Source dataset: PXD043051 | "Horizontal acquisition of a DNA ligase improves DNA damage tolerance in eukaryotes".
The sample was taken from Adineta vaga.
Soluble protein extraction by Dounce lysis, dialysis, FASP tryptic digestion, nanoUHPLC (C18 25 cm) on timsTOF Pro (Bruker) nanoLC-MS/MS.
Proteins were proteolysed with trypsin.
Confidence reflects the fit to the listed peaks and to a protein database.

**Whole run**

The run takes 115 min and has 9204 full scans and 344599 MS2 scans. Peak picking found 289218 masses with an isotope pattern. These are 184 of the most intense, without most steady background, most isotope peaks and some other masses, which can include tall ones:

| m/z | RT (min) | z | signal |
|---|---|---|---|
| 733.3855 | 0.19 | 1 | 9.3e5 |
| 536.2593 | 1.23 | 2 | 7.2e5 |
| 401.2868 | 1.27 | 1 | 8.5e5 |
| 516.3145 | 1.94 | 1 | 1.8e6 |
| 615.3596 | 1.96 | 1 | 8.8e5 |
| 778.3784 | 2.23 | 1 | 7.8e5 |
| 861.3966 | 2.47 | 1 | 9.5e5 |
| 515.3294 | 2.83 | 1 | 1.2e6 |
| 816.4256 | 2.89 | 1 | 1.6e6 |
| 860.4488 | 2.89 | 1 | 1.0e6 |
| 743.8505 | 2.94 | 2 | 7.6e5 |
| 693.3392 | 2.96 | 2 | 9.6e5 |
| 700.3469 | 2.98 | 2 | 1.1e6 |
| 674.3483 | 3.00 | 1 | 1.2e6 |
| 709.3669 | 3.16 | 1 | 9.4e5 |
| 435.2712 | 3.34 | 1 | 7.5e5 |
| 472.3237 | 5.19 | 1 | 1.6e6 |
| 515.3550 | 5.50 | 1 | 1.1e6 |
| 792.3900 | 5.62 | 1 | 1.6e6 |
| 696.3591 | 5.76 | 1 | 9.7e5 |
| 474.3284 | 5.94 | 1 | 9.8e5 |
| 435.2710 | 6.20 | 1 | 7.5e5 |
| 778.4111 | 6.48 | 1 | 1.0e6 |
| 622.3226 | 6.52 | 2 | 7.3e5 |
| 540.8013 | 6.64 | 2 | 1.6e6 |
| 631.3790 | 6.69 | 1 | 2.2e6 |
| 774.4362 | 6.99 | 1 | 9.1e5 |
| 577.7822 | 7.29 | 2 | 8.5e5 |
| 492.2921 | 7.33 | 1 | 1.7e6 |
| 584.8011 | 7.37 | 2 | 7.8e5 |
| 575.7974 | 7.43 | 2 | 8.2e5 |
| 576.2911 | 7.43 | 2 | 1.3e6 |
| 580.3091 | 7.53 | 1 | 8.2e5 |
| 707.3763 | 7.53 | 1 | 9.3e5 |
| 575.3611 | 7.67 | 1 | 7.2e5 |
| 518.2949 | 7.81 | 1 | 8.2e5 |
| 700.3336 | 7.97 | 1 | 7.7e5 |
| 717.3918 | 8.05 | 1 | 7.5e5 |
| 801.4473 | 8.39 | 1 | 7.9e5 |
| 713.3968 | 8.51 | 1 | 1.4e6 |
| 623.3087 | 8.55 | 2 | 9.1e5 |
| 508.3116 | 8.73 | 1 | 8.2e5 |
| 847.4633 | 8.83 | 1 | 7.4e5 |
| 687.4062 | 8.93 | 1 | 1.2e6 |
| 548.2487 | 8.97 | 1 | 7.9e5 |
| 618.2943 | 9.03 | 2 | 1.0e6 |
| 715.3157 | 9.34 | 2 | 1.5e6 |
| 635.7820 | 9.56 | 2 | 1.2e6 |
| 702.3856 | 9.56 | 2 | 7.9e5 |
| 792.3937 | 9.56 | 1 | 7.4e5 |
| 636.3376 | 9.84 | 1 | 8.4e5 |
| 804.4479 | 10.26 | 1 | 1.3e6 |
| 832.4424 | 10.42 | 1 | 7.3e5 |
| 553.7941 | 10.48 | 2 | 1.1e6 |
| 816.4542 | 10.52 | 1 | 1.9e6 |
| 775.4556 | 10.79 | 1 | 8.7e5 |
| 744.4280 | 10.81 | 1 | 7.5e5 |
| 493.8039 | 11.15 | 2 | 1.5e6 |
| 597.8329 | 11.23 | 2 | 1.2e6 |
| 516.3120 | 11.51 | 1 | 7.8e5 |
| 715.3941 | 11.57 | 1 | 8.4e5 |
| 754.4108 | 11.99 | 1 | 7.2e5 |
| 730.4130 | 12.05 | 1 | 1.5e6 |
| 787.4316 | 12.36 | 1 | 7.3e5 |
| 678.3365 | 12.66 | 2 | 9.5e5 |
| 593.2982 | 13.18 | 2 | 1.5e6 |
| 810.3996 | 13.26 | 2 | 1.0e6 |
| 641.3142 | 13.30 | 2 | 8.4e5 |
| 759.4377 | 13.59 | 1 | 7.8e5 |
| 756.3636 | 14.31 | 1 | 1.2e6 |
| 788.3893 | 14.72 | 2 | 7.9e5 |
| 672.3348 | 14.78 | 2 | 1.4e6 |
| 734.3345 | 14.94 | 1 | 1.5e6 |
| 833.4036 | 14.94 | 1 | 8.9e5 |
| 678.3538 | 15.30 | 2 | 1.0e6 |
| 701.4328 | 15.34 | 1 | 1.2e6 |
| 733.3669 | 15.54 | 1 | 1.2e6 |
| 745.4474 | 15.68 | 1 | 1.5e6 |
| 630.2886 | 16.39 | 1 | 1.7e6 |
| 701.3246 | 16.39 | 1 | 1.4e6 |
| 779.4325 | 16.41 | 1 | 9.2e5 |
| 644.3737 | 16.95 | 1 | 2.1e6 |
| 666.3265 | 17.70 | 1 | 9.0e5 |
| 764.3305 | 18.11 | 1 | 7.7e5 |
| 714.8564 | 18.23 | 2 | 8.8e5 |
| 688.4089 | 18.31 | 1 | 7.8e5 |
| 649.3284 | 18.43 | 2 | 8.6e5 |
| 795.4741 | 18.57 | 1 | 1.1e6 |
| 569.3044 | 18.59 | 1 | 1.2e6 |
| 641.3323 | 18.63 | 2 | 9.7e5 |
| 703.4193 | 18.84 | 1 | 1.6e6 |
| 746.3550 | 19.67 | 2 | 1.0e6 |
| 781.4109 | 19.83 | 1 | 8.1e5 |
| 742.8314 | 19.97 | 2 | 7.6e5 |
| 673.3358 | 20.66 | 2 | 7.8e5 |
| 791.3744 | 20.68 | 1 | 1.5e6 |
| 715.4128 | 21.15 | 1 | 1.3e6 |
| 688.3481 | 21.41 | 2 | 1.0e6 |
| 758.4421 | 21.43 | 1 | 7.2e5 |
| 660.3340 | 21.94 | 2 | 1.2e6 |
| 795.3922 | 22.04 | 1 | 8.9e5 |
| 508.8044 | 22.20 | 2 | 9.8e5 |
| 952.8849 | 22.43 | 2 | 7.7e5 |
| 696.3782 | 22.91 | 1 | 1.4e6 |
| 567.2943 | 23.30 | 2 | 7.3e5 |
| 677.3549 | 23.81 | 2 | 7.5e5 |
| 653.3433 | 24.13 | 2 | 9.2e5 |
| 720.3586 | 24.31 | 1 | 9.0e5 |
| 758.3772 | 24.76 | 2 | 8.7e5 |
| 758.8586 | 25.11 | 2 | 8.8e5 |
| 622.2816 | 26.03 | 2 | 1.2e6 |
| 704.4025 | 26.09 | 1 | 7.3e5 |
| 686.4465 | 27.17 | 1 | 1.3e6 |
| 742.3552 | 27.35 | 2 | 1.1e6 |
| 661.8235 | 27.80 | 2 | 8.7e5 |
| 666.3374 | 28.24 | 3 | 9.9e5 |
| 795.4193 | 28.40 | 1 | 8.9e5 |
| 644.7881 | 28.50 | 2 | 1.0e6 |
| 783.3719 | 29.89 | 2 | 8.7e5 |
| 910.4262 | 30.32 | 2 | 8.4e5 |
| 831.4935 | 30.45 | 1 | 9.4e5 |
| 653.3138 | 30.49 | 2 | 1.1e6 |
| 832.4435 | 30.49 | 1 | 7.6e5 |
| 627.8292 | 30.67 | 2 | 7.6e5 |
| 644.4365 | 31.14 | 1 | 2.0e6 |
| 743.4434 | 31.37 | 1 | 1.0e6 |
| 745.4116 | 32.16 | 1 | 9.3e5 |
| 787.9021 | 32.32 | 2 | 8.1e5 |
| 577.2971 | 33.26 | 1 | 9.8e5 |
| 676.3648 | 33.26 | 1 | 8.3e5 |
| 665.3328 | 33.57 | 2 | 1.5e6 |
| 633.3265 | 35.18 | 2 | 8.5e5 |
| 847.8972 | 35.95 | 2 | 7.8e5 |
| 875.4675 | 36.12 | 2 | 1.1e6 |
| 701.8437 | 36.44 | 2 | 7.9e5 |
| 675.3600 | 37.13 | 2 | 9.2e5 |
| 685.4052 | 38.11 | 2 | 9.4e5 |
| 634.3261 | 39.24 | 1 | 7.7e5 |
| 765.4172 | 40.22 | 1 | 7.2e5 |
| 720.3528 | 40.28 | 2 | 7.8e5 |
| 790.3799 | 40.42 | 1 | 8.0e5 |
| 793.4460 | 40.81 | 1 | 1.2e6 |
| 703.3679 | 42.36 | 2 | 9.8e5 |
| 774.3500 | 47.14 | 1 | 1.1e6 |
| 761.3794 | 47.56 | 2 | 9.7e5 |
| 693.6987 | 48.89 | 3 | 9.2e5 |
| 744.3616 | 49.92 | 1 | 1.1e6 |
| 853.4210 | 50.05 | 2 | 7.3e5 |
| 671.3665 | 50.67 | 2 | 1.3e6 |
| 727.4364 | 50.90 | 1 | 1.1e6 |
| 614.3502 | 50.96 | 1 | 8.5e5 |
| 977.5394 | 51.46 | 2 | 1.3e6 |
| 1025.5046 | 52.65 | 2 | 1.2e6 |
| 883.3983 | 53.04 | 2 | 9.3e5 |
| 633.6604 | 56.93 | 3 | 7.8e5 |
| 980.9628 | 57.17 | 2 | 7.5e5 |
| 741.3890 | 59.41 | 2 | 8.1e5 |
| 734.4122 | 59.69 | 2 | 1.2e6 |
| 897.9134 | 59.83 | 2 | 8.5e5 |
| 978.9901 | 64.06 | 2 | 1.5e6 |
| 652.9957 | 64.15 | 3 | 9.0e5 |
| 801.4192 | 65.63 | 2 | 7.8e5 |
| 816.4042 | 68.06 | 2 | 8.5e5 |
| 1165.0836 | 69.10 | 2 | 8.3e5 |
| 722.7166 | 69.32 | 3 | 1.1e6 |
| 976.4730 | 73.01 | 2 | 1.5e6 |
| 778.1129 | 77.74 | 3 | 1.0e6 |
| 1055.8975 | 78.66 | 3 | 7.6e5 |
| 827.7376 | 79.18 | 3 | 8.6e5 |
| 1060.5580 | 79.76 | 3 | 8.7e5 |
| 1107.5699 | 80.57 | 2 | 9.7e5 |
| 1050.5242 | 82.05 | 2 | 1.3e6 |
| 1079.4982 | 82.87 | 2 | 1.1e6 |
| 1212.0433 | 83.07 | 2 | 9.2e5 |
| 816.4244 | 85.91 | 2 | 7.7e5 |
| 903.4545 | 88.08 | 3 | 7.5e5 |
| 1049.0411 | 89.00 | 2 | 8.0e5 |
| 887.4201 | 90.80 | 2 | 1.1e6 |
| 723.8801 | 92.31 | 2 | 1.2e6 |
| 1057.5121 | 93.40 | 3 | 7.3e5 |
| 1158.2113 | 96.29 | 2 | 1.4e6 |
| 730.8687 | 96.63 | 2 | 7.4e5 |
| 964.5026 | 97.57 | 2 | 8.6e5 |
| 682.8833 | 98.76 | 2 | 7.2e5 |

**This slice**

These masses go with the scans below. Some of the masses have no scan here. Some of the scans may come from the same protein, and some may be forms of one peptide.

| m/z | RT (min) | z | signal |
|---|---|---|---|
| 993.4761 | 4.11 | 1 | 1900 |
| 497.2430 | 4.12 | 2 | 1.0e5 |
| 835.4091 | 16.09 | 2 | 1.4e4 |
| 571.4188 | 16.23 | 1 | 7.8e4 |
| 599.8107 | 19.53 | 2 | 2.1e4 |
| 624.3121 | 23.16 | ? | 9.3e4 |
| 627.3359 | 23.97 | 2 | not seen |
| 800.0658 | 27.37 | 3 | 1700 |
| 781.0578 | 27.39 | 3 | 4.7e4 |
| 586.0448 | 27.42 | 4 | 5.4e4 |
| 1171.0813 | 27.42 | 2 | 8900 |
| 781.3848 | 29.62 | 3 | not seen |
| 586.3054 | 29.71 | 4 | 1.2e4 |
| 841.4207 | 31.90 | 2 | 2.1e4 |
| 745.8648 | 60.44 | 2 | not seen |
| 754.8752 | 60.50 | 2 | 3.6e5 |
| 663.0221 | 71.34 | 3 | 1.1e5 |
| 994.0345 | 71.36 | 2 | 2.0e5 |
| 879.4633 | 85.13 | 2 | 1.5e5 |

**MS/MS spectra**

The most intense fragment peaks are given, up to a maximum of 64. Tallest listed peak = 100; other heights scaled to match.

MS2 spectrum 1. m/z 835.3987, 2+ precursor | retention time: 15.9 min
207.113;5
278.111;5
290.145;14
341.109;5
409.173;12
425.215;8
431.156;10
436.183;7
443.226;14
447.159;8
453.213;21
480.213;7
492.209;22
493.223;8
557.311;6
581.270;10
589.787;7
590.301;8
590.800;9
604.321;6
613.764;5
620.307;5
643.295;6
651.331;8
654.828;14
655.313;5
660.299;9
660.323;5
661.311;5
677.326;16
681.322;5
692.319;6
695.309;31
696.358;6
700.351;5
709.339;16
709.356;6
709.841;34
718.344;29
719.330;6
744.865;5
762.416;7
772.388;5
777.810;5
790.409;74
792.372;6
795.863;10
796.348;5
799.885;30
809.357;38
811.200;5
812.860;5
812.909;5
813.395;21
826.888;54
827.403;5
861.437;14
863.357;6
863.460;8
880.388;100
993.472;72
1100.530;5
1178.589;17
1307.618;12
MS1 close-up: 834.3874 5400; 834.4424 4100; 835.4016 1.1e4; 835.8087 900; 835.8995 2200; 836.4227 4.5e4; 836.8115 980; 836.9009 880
ID: AYQEK[Carbamidomethyl]IANNQYDR (confidence 0.90)
Source protein: a variant or close relative of Triosephosphate isomerase (EDS130_LOCUS6446, A0A813UXW9, Adineta ricciae)
Fragment ions: [(207.113, "a2"), (290.145, "y2"), (425.215, "int(QEK[Carbamidomethyl]-H2O)"), (436.183, "y3-NH3"), (443.226, "int(QEK[Carbamidomethyl])"), (453.213, "y3"), (492.209, "b4"), (581.270, "y4"), (660.299, "b5-NH3"), (677.326, "b5"), (695.309, "y5"), (709.339, "y11-H2O++"), (709.841, "y11-NH3++"), (718.344, "y11++"), (762.416, "a6"), (772.388, "b6-H2O"), (790.409, "b6"), (799.885, "y12++"), (809.357, "y6"), (826.888, "precursor-NH3++"), (861.437, "b7"), (863.357, "y7-NH3"), (880.388, "y7"), (993.472, "y8"), (1178.589, "y9"), (1307.618, "y10")]

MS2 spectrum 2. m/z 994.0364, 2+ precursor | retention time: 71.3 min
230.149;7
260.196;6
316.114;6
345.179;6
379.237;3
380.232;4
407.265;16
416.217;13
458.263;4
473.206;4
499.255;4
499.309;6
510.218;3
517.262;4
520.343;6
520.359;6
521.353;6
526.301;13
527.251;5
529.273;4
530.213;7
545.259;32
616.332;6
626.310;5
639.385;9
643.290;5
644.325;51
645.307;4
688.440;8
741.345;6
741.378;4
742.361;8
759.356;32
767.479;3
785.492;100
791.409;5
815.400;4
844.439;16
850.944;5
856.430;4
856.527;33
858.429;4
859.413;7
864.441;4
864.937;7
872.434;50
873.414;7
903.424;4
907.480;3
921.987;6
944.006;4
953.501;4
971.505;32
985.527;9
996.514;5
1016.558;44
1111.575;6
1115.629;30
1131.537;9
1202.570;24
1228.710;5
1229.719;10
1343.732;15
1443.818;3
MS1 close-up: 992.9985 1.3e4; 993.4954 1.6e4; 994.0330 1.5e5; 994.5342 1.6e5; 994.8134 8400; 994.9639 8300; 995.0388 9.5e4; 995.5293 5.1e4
ID: none found

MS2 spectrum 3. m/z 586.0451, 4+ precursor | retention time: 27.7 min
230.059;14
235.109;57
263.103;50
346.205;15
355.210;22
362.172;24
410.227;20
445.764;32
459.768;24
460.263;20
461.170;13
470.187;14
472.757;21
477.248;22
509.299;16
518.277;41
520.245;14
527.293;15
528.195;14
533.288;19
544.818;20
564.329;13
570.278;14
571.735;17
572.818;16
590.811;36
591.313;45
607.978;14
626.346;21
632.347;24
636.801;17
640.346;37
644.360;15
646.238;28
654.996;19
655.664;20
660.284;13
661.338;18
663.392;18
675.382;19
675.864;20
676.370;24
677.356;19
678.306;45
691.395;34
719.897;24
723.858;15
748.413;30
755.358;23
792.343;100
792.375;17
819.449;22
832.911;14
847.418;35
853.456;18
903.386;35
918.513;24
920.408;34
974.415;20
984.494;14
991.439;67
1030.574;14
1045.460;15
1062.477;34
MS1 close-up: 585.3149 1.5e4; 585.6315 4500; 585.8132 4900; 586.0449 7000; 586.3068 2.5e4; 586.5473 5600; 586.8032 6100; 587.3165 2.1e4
ID: DFVASKPAHVQVAAQNC[Carbamidomethyl]YHAK (confidence 0.99)
Source protein: Triosephosphate isomerase (EDS130_LOCUS6446, A0A813UXW9, Adineta ricciae)
Fragment ions: [(235.109, "a2"), (263.103, "b2"), (355.210, "y3"), (362.172, "b3"), (477.248, "b9++"), (518.277, "y4"), (520.245, "b5"), (533.288, "int(PAHVQ)"), (590.811, "b11++"), (591.313, "b11++ M+1"), (607.978, "y16+++"), (636.801, "y11-NH3++"), (640.346, "b12++"), (675.864, "b13++"), (676.370, "b13++ M+1"), (678.306, "y5"), (792.343, "y6"), (847.418, "y15++"), (903.386, "y7-NH3"), (920.408, "y7"), (974.415, "y8-NH3"), (991.439, "y8"), (1045.460, "y9-NH3"), (1062.477, "y9")]

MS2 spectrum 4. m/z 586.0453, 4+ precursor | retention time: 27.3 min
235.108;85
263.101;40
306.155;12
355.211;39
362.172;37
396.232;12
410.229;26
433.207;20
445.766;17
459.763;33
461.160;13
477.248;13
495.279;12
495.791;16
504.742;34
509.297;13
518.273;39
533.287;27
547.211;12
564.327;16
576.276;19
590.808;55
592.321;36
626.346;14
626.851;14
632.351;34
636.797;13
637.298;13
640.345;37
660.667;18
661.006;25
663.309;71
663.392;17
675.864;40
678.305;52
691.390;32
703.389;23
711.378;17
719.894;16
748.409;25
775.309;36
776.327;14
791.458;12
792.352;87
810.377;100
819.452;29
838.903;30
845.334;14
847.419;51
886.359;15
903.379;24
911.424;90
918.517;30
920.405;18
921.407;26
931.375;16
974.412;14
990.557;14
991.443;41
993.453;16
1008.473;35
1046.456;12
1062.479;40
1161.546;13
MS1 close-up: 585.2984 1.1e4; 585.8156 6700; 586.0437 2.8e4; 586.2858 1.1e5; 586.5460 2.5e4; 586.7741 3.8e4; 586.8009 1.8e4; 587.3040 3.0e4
Same precursor as scan 3 and at about the same time. Shared peaks include that scan's y3, y4, y5, y6, y7, y8, y9 and y15++.
ID: DFVASKPAHVQVAAQNC[Carbamidomethyl]YHAK (confidence 0.99)
Source protein: Triosephosphate isomerase (EDS130_LOCUS6446, A0A813UXW9, Adineta ricciae)
Fragment ions: [(235.108, "a2"), (263.101, "b2"), (306.155, "int(PAH)"), (355.211, "y3"), (362.172, "b3"), (433.207, "b4"), (461.160, "int(C[Carbamidomethyl]YH)"), (477.248, "b9++"), (518.273, "y4"), (533.287, "int(PAHVQ)"), (590.808, "b11++"), (632.351, "int(PAHVQV)"), (636.797, "y11-NH3++"), (637.298, "y11-NH3++ M+1"), (640.345, "b12++"), (660.667, "y18+++"), (661.006, "y18+++ M+1"), (675.864, "b13++"), (678.305, "y5"), (711.378, "b14++"), (775.309, "y6-NH3"), (792.352, "y6"), (838.903, "y15-NH3++"), (847.419, "y15++"), (903.379, "y7-NH3"), (920.405, "y7"), (974.412, "y8-NH3"), (991.443, "y8"), (1062.479, "y9"), (1161.546, "y10")]

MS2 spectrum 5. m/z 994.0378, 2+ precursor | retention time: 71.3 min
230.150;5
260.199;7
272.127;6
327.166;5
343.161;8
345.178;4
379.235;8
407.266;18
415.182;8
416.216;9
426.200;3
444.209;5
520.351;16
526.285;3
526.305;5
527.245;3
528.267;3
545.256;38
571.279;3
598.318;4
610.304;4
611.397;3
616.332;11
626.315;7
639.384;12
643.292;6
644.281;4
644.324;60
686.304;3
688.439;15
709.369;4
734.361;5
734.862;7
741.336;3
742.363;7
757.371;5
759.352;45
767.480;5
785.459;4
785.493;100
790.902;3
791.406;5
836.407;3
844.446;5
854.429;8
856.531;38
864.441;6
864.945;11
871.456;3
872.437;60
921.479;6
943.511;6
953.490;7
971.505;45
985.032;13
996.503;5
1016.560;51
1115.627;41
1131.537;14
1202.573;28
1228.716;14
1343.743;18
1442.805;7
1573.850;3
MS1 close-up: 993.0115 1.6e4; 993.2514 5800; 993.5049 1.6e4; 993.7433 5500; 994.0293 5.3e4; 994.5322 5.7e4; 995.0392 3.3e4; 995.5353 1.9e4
ID: unassigned

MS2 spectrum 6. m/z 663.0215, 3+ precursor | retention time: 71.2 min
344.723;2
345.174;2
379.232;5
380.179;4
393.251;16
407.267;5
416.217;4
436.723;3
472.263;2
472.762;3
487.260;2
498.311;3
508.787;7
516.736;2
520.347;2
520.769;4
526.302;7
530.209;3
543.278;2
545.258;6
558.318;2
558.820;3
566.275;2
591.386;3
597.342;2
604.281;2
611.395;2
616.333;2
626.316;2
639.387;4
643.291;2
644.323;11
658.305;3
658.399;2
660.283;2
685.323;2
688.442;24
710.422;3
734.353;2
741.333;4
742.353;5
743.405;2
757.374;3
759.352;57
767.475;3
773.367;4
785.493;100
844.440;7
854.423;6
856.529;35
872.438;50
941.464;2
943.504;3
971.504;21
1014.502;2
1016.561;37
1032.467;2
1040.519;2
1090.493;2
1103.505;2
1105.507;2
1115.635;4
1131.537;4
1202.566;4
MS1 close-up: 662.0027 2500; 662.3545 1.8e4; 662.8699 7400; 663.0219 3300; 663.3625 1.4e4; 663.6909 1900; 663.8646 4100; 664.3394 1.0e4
ID: no confident match

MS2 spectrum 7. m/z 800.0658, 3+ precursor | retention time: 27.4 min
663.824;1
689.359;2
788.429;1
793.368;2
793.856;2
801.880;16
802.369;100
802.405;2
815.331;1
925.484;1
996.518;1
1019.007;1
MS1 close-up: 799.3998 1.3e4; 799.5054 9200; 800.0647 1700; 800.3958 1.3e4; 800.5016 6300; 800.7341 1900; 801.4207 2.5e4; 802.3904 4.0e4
ID: unassigned

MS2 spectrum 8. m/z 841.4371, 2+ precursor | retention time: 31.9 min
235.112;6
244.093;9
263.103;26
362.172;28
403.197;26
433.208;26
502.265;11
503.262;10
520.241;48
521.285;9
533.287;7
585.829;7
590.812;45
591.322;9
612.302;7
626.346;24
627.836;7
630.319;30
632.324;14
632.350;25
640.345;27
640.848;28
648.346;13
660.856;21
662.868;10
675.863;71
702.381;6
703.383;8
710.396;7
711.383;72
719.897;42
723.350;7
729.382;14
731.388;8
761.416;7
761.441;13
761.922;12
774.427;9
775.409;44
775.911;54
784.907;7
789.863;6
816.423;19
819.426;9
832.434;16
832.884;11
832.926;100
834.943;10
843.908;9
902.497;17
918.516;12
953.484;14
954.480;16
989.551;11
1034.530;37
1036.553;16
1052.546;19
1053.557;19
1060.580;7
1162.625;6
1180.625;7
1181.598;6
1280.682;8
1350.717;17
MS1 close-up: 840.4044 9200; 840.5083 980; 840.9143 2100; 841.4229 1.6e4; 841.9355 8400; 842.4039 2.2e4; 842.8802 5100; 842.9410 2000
Compared with scan 3, this peptide measures about 659.29 Da lighter. Recurring here: scan 3's b2, b3, b5, b11++, b12++ and b13++.
ID: DFVASKPAHVQVAAQN (confidence 0.99)
Source protein: Triosephosphate isomerase (EDS130_LOCUS6446, A0A813UXW9, Adineta ricciae)
Fragment ions: [(235.112, "a2"), (244.093, "y2-NH3"), (263.103, "b2"), (362.172, "b3"), (403.197, "y4"), (433.208, "b4"), (502.265, "y5"), (520.241, "b5"), (533.287, "int(PAHVQ)"), (590.812, "b11++"), (630.319, "y6"), (632.350, "int(PAHVQV)"), (640.345, "b12++"), (640.848, "b12++ M+1"), (648.346, "b6"), (660.856, "y13++"), (675.863, "b13++"), (702.381, "b14-H2O++"), (710.396, "y14++"), (711.383, "b14++"), (729.382, "y7"), (775.409, "b15++"), (775.911, "b15++ M+1"), (816.423, "b8"), (832.434, "precursor-H2O++"), (832.926, "precursor-NH3++"), (953.484, "b9"), (1034.530, "y10"), (1052.546, "b10"), (1053.557, "b10 M+1"), (1162.625, "y11"), (1180.625, "b11"), (1350.717, "b13")]

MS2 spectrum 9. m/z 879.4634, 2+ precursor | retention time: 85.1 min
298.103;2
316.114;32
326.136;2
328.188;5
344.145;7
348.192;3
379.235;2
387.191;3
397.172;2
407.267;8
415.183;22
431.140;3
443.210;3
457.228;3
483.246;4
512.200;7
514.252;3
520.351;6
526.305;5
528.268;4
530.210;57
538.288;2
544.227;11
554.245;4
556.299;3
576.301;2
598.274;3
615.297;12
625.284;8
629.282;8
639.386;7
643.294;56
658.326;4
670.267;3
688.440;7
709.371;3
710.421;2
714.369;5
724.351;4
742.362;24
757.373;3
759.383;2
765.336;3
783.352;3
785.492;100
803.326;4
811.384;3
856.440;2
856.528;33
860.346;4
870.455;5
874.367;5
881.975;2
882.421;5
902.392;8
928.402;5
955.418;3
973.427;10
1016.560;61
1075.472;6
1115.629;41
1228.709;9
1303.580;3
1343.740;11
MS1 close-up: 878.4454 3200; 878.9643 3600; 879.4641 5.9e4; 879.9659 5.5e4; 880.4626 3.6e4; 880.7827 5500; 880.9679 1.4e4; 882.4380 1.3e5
ID: no peptide assigned

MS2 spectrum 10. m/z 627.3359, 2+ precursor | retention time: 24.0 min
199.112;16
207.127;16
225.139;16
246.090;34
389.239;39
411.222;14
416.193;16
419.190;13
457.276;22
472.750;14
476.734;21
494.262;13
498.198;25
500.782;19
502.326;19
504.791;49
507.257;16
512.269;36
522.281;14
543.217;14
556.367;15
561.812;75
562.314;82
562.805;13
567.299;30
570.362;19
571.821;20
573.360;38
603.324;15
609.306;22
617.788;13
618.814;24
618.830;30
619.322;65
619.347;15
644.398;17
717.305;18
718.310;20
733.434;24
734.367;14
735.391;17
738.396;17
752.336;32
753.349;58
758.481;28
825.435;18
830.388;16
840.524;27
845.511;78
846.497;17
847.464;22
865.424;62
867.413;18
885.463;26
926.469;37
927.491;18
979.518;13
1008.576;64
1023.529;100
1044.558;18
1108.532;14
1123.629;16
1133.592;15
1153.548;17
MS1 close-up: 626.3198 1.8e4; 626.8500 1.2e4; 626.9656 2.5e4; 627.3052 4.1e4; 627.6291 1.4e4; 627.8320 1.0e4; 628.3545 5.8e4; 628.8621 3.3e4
ID: MNYSK[Carbamidomethyl]AILEK (confidence 0.90)
Source protein: Triosephosphate isomerase (EDS130_LOCUS6446, A0A813UXW9, Adineta ricciae)
Fragment ions: [(246.090, "b2"), (389.239, "y3"), (457.276, "int(SK[Carbamidomethyl]AI)"), (502.326, "y4"), (504.791, "y8++"), (507.257, "int(YSK[Carbamidomethyl]A)"), (561.812, "y9++"), (562.314, "y9++ M+1"), (573.360, "y5"), (618.814, "precursor-NH3++"), (752.336, "b6"), (758.481, "y6"), (845.511, "y7"), (865.424, "b7"), (1008.576, "y8")]

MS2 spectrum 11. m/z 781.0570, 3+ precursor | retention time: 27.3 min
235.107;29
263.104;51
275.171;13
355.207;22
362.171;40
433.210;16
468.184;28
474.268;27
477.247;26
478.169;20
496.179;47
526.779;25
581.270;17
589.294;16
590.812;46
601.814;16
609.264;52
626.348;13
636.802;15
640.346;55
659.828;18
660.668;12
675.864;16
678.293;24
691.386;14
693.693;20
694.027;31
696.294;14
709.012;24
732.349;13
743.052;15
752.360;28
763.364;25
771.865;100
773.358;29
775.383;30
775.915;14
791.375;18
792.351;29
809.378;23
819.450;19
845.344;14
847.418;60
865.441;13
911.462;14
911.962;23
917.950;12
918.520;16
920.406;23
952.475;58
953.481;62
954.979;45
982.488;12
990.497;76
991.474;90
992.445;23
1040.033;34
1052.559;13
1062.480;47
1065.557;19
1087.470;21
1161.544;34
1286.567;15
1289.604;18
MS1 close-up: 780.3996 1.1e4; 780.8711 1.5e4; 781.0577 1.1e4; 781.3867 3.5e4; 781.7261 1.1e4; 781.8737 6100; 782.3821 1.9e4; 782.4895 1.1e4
Same neutral mass as scan 3, at another charge and at about the same time. Recurring here: that scan's b12++, b13++, y3, y5, y6, y7, y9 and y15++.
ID: DFVASKPAHVQVAAQNC[Carbamidomethyl]YHAK (confidence 0.99)
Source protein: Triosephosphate isomerase (EDS130_LOCUS6446, A0A813UXW9, Adineta ricciae)
Fragment ions: [(235.107, "a2"), (263.104, "b2"), (355.207, "y3"), (362.171, "b3"), (433.210, "b4"), (477.247, "b9++"), (526.779, "b10++"), (581.270, "y10++"), (590.812, "b11++"), (636.802, "y11-NH3++"), (640.346, "b12++"), (660.668, "y18+++"), (675.864, "b13++"), (678.293, "y5"), (693.693, "y19+++"), (694.027, "y19+++ M+1"), (763.364, "y13++"), (775.383, "precursor-NH3+++"), (792.351, "y6"), (847.418, "y15++"), (911.462, "y16++"), (911.962, "y16++ M+1"), (920.406, "y7"), (953.481, "b9"), (954.979, "y17++"), (990.497, "y18++"), (1040.033, "y19++"), (1052.559, "b10"), (1062.480, "y9"), (1161.544, "y10"), (1289.604, "y11")]
Another precursor seems to contribute: ENDHISLYDAQQK (2+, m/z 780.87): y2 275.171, y4 474.268, b4 496.179, y5 589.294, b5 609.264, b6 696.294, y6 752.360, b7 809.378, y7 865.441, y8 952.475, y9 1065.557, b9 1087.470, b11 1286.567

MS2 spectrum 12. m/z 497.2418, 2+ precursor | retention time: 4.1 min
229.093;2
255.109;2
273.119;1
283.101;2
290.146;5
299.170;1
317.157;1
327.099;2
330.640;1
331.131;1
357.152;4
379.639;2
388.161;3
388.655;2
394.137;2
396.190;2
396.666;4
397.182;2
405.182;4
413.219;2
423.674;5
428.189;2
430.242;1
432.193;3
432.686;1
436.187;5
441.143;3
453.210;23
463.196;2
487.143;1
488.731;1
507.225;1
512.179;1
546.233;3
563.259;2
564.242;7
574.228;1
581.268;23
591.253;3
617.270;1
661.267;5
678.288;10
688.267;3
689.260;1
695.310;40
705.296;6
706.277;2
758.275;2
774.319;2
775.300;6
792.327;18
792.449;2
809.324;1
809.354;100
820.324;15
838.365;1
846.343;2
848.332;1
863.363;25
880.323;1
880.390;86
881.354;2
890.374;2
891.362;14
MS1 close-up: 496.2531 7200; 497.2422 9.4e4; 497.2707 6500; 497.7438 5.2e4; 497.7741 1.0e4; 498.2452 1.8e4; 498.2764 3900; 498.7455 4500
Compared with scan 1, this peptide measures about 676.31 Da lighter. Recurring here: scan 1's y2, y3, y4, y5, y6 and y7.
ID: IANNQYDR (confidence 0.99)
Source protein: a variant or close relative of Triosephosphate isomerase (EDS130_LOCUS6446, A0A813UXW9, Adineta ricciae)
Fragment ions: [(229.093, "int(NN)"), (273.119, "y2-NH3"), (290.146, "y2"), (299.170, "b3"), (357.152, "int(NNQ)"), (396.190, "b4-NH3"), (396.666, "y6-NH3++"), (405.182, "y6++"), (413.219, "b4"), (428.189, "int(ANNQ)"), (436.187, "y3-NH3"), (453.210, "y3"), (488.731, "precursor-NH3++"), (563.259, "y4-H2O"), (564.242, "y4-NH3"), (581.268, "y4"), (678.288, "y5-NH3"), (695.310, "y5"), (792.327, "y6-NH3"), (809.354, "y6"), (863.363, "y7-NH3"), (880.390, "y7")]

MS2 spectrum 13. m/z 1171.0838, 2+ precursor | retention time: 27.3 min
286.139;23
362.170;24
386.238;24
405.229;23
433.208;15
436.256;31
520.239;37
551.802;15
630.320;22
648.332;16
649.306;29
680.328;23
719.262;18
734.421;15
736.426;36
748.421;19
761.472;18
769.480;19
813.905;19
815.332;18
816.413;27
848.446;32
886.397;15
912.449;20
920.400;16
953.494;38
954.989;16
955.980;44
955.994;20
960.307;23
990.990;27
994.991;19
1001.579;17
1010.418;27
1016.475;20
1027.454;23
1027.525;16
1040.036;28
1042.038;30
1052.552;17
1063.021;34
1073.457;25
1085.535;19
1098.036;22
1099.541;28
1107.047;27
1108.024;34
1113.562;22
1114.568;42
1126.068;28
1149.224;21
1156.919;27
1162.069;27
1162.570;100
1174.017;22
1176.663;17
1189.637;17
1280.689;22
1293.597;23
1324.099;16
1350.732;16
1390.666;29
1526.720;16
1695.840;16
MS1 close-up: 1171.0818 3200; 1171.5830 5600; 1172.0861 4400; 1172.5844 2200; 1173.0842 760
Same neutral mass as scan 4, in a different charge state and at about the same time. The peaks in common include that scan's b3, b4 and y7.
ID: DFVASKPAHVQVAAQNC[Carbamidomethyl]YHAK (confidence 0.99)
Source protein: Triosephosphate isomerase (EDS130_LOCUS6446, A0A813UXW9, Adineta ricciae)
Fragment ions: [(362.170, "b3"), (386.238, "int(VASK)"), (433.208, "b4"), (520.239, "b5"), (630.320, "b6-H2O"), (648.332, "b6"), (816.413, "b8"), (912.449, "b17++"), (920.400, "y7"), (953.494, "b9"), (954.989, "y17++"), (1040.036, "y19++"), (1052.552, "b10"), (1098.036, "b20++"), (1113.562, "y20++"), (1162.069, "precursor-H2O++"), (1162.570, "precursor-NH3++"), (1350.732, "b13")]

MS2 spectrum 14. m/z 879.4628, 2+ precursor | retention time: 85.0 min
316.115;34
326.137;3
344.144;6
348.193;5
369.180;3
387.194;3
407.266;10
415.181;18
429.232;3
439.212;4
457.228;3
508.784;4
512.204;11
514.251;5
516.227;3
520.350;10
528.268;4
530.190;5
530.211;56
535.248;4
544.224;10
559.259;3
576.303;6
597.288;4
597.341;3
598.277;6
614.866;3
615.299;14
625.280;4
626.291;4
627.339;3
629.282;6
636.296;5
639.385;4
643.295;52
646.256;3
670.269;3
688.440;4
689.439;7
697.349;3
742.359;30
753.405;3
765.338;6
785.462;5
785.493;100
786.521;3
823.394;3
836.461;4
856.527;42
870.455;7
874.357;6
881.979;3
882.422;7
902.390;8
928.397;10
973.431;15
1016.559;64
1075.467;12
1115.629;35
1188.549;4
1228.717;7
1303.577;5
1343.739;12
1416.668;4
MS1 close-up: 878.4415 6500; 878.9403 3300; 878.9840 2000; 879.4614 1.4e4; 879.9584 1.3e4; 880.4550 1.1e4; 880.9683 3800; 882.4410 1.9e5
ID: none found

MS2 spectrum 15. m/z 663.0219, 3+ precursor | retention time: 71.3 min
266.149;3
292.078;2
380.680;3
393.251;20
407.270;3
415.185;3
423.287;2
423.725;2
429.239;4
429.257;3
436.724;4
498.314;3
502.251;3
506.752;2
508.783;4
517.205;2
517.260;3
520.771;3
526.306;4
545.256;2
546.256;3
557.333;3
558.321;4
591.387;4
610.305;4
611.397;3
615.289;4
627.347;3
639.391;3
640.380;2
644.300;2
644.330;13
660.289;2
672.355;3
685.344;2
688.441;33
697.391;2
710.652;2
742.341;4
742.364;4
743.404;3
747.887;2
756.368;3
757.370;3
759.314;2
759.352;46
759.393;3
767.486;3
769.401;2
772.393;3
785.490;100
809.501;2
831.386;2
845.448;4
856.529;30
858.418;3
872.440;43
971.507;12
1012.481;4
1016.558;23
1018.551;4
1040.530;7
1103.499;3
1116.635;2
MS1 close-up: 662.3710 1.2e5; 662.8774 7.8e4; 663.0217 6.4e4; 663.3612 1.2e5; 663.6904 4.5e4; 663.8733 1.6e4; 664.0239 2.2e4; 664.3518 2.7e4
ID: TKD[Methyl]ADVDIVC[Carbamidomethyl]APPALFIK (confidence 0.40); TKDAD[Methyl]VDIVC[Carbamidomethyl]APPALFIK (confidence 0.40); TK[Methyl]DADVDIVC[Carbamidomethyl]APPALFIK (confidence 0.10)
Positional isomers that this scan does not fully resolve.
Source protein: Triosephosphate isomerase (EDS130_LOCUS6446, A0A813UXW9, Adineta ricciae)
Fragment ions (top candidate): [(266.149, "int(APP)"), (393.251, "y7++"), (407.270, "y3"), (415.185, "int(D[Methyl]ADV)"), (436.724, "b8++"), (508.783, "y9++"), (517.260, "a5"), (526.306, "int(PPALF)"), (545.256, "b5"), (558.321, "y10++"), (591.387, "y5"), (639.391, "int(PPALFI)"), (644.330, "b6"), (688.441, "y6"), (759.352, "b7"), (785.490, "y7"), (856.529, "y8"), (872.440, "b8"), (971.507, "b9"), (1016.558, "y9")]

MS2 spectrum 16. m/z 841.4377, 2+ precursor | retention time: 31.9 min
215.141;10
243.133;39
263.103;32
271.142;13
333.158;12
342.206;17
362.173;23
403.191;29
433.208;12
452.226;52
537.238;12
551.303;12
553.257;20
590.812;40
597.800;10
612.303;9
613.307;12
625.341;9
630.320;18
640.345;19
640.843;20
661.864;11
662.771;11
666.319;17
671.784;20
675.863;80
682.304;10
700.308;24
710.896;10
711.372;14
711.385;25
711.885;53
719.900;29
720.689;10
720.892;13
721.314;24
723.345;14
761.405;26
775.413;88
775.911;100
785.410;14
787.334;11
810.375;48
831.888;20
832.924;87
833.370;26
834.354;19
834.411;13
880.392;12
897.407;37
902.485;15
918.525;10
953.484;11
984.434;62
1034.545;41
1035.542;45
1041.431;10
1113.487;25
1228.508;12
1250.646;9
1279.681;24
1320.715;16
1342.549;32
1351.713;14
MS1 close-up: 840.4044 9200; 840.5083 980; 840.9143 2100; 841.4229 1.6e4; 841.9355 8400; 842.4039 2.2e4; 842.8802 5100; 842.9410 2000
Same precursor as scan 8 and at about the same time. Shared peaks include scan 8's b11++, b12++, b13++, b14++, b15++, y4, y6 and y10.
ID: DFVASKPAHVQVAAQN (confidence 0.99)
Source protein: Triosephosphate isomerase (EDS130_LOCUS6446, A0A813UXW9, Adineta ricciae)
Fragment ions: [(263.103, "b2"), (271.142, "int(AAQ)"), (362.173, "b3"), (403.191, "y4"), (433.208, "b4"), (590.812, "b11++"), (625.341, "y12++"), (630.320, "y6"), (640.345, "b12++"), (640.843, "b12++ M+1"), (675.863, "b13++"), (711.385, "b14++"), (775.413, "b15++"), (775.911, "b15++ M+1"), (832.924, "precursor-NH3++"), (953.484, "b9"), (1034.545, "y10"), (1035.542, "b10-NH3"), (1279.681, "b12"), (1320.715, "y13")]

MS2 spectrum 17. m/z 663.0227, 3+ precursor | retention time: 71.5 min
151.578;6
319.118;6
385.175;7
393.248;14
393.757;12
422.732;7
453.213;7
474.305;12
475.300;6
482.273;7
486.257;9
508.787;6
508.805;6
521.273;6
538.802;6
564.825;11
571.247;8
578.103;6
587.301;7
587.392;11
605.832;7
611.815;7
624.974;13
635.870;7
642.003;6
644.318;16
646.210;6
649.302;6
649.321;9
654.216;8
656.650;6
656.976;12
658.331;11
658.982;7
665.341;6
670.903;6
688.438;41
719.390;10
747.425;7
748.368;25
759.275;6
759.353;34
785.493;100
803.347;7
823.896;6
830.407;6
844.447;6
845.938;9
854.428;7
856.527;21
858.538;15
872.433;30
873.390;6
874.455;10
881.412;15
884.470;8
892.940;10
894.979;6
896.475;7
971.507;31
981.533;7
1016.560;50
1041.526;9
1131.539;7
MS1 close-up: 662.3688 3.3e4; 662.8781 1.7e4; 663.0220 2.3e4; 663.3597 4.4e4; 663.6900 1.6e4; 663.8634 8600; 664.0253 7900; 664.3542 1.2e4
ID: none found

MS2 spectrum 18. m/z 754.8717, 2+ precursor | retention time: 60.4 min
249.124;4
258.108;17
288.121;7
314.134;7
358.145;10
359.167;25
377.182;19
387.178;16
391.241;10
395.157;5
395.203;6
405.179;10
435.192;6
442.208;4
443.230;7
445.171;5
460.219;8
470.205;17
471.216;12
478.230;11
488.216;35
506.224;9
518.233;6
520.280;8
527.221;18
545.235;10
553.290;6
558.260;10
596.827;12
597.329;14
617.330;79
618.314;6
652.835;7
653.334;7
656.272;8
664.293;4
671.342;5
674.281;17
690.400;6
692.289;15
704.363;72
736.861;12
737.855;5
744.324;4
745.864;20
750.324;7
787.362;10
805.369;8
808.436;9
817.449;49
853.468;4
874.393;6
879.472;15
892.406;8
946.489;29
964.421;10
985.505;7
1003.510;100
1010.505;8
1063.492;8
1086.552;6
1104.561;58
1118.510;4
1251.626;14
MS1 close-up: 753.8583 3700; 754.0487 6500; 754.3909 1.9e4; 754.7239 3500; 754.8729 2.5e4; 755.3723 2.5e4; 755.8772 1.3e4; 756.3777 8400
ID: EGAFTGEISPEMLK (confidence 0.99)
Source protein: a variant or close relative of Triosephosphate isomerase (EDS130_LOCUS6446, A0A813UXW9, Adineta ricciae)
Fragment ions: [(249.124, "int(FT)"), (258.108, "b3"), (288.121, "int(TGE)"), (314.134, "int(SPE)"), (358.145, "int(PEM)"), (377.182, "a4"), (391.241, "y3"), (405.179, "b4"), (478.230, "a5"), (488.216, "b5-H2O"), (506.224, "b5"), (520.280, "y4"), (545.235, "b6-H2O"), (617.330, "y5"), (652.835, "y12-H2O++"), (653.334, "y12-H2O++ M+1"), (664.293, "a7"), (674.281, "b7-H2O"), (692.289, "b7"), (704.363, "y6"), (745.864, "precursor-H2O++"), (787.362, "b8-H2O"), (805.369, "b8"), (817.449, "y7"), (874.393, "b9-H2O"), (892.406, "b9"), (946.489, "y8"), (985.505, "y9-H2O"), (1003.510, "y9"), (1086.552, "y10-H2O"), (1104.561, "y10"), (1118.510, "b11"), (1251.626, "y11")]

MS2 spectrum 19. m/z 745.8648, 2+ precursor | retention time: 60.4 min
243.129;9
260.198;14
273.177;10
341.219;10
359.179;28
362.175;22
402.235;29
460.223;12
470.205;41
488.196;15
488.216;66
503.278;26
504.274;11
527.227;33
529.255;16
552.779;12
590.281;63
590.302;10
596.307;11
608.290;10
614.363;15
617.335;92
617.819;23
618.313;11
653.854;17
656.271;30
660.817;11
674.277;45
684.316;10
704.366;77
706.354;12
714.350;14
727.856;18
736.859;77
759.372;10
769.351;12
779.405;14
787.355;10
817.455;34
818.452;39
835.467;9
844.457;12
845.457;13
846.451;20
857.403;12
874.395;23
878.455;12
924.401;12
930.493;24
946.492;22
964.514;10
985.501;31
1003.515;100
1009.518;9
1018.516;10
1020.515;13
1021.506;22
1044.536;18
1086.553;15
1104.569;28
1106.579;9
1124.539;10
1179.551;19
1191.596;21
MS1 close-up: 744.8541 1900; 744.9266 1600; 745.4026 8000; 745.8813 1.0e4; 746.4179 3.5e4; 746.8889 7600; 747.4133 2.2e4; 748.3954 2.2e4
Against scan 18, this peptide measures about 18.01 Da lighter. The peaks in common include scan 18's y5, y6, y7, y8, y9 and y10. Shifted by that mass: that scan's b5 to 488.216, b7 to 674.277, b8 to 787.355, b9 to 874.395.
ID: [Glu->pyro-Glu]-EGAFTGEISPEMLK (confidence 0.70)
Source protein: a variant or close relative of Triosephosphate isomerase (EDS130_LOCUS6446, A0A813UXW9, Adineta ricciae), if the peptide is right
Fragment ions: [(260.198, "y2"), (460.223, "a5"), (470.205, "b5-H2O"), (488.216, "b5"), (527.227, "b6-H2O"), (552.779, "y10++"), (617.335, "y5"), (656.271, "b7-H2O"), (674.277, "b7"), (704.366, "y6"), (736.859, "precursor-H2O++"), (759.372, "a8"), (769.351, "b8-H2O"), (787.355, "b8"), (817.455, "y7"), (874.395, "b9"), (946.492, "y8"), (985.501, "y9-H2O"), (1003.515, "y9"), (1086.553, "y10-H2O"), (1104.569, "y10")]

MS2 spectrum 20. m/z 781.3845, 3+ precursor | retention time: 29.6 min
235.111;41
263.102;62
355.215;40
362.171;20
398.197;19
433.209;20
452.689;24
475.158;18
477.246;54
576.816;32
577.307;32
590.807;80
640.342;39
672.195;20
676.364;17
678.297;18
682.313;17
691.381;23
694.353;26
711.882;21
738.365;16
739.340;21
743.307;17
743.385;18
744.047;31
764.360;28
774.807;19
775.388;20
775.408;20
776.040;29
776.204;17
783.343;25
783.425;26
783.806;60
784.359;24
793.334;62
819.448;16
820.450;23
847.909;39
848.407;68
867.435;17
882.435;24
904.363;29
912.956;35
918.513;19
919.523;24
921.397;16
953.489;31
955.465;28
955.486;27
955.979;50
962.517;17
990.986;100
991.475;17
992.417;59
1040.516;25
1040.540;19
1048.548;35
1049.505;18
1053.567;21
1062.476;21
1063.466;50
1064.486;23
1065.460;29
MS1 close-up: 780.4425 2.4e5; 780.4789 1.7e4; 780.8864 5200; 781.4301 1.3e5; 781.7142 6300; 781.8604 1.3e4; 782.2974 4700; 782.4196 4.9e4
Against scan 13, this peptide measures about 0.98 Da heavier. Recurring here: that scan's b3, b4 and b9. Moved by the same mass, divided by the ion's charge: that scan's b17++ to 912.956, y7 to 921.397, y17++ to 955.465, y19++ to 1040.516.
ID: DFVASKPAHVQVAAQN[Deamidated]C[Carbamidomethyl]YHAK (confidence 0.98)
Source protein: Triosephosphate isomerase (EDS130_LOCUS6446, A0A813UXW9, Adineta ricciae)
Fragment ions: [(235.111, "a2"), (263.102, "b2"), (355.215, "y3"), (362.171, "b3"), (433.209, "b4"), (452.689, "y7-NH3++"), (475.158, "int(AQN[Deamidated]C[Carbamidomethyl])"), (477.246, "b9++"), (590.807, "b11++"), (640.342, "b12++"), (678.297, "y5"), (775.388, "precursor-H2O+++"), (775.408, "b15++"), (793.334, "y6"), (847.909, "y15++"), (848.407, "y15++ M+1"), (904.363, "y7-NH3"), (912.956, "b17++"), (921.397, "y7"), (953.489, "b9"), (955.465, "y17++"), (990.986, "y18++"), (992.417, "y8"), (1040.516, "y19++"), (1063.466, "y9")]

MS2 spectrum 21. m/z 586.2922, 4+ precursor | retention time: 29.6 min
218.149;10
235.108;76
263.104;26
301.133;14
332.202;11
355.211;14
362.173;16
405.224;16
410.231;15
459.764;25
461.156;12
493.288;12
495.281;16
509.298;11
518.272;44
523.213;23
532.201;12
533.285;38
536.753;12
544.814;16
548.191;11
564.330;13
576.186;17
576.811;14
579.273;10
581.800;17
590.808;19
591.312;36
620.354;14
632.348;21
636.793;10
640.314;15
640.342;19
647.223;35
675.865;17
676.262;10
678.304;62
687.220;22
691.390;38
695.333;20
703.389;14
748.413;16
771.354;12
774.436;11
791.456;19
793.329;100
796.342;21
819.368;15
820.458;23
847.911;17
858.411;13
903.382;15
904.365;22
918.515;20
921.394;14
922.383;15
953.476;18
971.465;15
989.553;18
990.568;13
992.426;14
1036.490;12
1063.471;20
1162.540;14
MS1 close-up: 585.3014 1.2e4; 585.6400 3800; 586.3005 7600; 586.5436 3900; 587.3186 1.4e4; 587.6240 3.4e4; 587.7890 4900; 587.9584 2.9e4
The same neutral mass as scan 20, in a different charge state and at about the same time. Shared peaks include that scan's b12++, y3, y5, y6, y7, y8, y9 and y15++.
ID: DFVASKPAHVQVAAQN[Deamidated]C[Carbamidomethyl]YHAK (confidence 0.98)
Source protein: Triosephosphate isomerase (EDS130_LOCUS6446, A0A813UXW9, Adineta ricciae)
Fragment ions: [(218.149, "y2"), (235.108, "a2"), (263.104, "b2"), (301.133, "int(YH)"), (355.211, "y3"), (362.173, "b3"), (405.224, "int(PAHV)"), (518.272, "y4"), (532.201, "int(C[Carbamidomethyl]YHA)"), (533.285, "int(PAHVQ)"), (576.186, "int(N[Deamidated]C[Carbamidomethyl]YH)"), (581.800, "b11-H2O++"), (590.808, "b11++"), (640.342, "b12++"), (675.865, "b13++"), (678.304, "y5"), (695.333, "y12++"), (793.329, "y6"), (847.911, "y15++"), (904.365, "y7-NH3"), (921.394, "y7"), (953.476, "b9"), (992.426, "y8"), (1063.471, "y9"), (1162.540, "y10")]

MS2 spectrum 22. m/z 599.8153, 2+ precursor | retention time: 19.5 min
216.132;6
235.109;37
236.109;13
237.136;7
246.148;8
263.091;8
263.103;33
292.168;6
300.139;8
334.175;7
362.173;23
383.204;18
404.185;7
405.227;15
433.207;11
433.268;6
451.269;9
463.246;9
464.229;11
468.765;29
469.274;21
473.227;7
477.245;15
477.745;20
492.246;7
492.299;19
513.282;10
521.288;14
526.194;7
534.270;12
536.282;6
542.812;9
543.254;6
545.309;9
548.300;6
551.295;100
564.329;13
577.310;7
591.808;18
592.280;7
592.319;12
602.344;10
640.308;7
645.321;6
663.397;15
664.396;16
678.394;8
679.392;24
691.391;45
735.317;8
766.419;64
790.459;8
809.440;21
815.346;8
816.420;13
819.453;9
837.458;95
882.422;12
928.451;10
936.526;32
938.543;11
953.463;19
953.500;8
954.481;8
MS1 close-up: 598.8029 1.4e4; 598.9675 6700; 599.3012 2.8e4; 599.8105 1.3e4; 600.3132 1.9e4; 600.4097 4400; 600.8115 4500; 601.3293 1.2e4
Compared with scan 8, this peptide measures about 483.24 Da lighter. Recurring here: scan 8's b2, b3, b4, b8 and b9. Moved by the same mass, divided by the ion's charge: scan 8's y10 to 551.295 (y5 here), y11 to 679.392 (y6 here), y14++ to 468.765 (y9++ here).
ID: DFVASKPAHVQ (confidence 0.99)
Source protein: Triosephosphate isomerase (EDS130_LOCUS6446, A0A813UXW9, Adineta ricciae)
Fragment ions: [(216.132, "int(SK)"), (235.109, "a2"), (237.136, "int(HV)"), (246.148, "y2"), (263.103, "b2"), (334.175, "a3"), (362.173, "b3"), (383.204, "y3"), (405.227, "int(PAHV)"), (433.207, "b4"), (468.765, "y9++"), (477.245, "b9++"), (534.270, "y5-NH3"), (551.295, "y5"), (679.392, "y6"), (766.419, "y7"), (816.420, "b8"), (819.453, "y8-H2O"), (837.458, "y8"), (936.526, "y9"), (953.500, "b9")]

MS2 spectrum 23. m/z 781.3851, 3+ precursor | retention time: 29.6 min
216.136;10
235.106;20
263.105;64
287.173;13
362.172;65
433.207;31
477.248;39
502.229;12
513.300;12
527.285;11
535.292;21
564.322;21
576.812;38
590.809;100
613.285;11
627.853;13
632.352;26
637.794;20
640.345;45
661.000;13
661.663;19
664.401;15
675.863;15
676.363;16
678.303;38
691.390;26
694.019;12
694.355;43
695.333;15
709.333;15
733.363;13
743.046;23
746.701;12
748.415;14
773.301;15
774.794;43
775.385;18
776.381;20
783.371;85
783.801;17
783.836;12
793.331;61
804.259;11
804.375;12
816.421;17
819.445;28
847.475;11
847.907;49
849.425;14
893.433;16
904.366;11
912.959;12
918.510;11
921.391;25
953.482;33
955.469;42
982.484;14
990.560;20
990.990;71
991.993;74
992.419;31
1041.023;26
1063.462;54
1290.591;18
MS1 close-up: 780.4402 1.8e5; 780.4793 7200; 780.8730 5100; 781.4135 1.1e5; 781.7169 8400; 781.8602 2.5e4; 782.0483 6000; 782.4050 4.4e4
Same precursor as scan 20 and at about the same time. The peaks in common include scan 20's y5, y6, y7, y8, y9, y15++, y17++ and y18++.
ID: DFVASKPAHVQVAAQN[Deamidated]C[Carbamidomethyl]YHAK (confidence 0.98)
Source protein: Triosephosphate isomerase (EDS130_LOCUS6446, A0A813UXW9, Adineta ricciae)
Fragment ions: [(216.136, "int(SK)"), (235.106, "a2"), (263.105, "b2"), (287.173, "int(ASK)"), (362.172, "b3"), (433.207, "b4"), (477.248, "b9++"), (502.229, "b5-H2O"), (590.809, "b11++"), (632.352, "int(PAHVQV)"), (640.345, "b12++"), (675.863, "b13++"), (676.363, "b13++ M+1"), (678.303, "y5"), (694.019, "y19+++"), (695.333, "y12++"), (743.046, "y20+++"), (775.385, "precursor-H2O+++"), (793.331, "y6"), (816.421, "b8"), (847.907, "y15++"), (904.366, "y7-NH3"), (921.391, "y7"), (953.482, "b9"), (955.469, "y17++"), (982.484, "y18-NH3++"), (990.990, "y18++"), (992.419, "y8"), (1063.462, "y9"), (1290.591, "y11")]

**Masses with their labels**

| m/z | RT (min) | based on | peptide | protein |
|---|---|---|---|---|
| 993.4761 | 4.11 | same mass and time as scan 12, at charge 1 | IANNQYDR | a variant or close relative of Triosephosphate isomerase (A0A813UXW9) |
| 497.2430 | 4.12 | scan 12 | IANNQYDR | a variant or close relative of Triosephosphate isomerase (A0A813UXW9) |
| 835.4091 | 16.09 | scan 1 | AYQEK[Carbamidomethyl]IANNQYDR | a variant or close relative of Triosephosphate isomerase (A0A813UXW9) |
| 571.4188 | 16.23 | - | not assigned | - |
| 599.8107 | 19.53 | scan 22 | DFVASKPAHVQ | Triosephosphate isomerase (A0A813UXW9) |
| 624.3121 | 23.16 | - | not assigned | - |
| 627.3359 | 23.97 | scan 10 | MNYSK[Carbamidomethyl]AILEK | Triosephosphate isomerase (A0A813UXW9) |
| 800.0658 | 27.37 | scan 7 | not assigned | - |
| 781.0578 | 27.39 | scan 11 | DFVASKPAHVQVAAQNC[Carbamidomethyl]YHAK | Triosephosphate isomerase (A0A813UXW9) |
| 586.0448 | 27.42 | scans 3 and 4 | DFVASKPAHVQVAAQNC[Carbamidomethyl]YHAK | Triosephosphate isomerase (A0A813UXW9) |
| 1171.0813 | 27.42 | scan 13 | DFVASKPAHVQVAAQNC[Carbamidomethyl]YHAK | Triosephosphate isomerase (A0A813UXW9) |
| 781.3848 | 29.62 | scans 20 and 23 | DFVASKPAHVQVAAQN[Deamidated]C[Carbamidomethyl]YHAK | Triosephosphate isomerase (A0A813UXW9) |
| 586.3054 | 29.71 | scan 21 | DFVASKPAHVQVAAQN[Deamidated]C[Carbamidomethyl]YHAK | Triosephosphate isomerase (A0A813UXW9) |
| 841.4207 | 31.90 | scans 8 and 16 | DFVASKPAHVQVAAQN | Triosephosphate isomerase (A0A813UXW9) |
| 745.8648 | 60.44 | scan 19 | [Glu->pyro-Glu]-EGAFTGEISPEMLK (uncertain) | a variant or close relative of Triosephosphate isomerase (A0A813UXW9), if the peptide is right |
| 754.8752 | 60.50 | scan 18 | EGAFTGEISPEMLK | a variant or close relative of Triosephosphate isomerase (A0A813UXW9) |
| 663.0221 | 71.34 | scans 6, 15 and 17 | TKD[Methyl]ADVDIVC[Carbamidomethyl]APPALFIK (site uncertain) | Triosephosphate isomerase (A0A813UXW9) |
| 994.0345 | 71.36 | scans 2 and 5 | not assigned | - |
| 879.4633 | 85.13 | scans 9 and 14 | not assigned | - |

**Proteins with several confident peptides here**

- Scans 1, 3, 4, 8, 10, 11, 12, 13, 15, 16, 18, 20, 21, 22 and 23: 8 peptides of Triosephosphate isomerase (EDS130_LOCUS6446, A0A813UXW9, Adineta ricciae) or of its close relatives. Scan 19 may belong here too.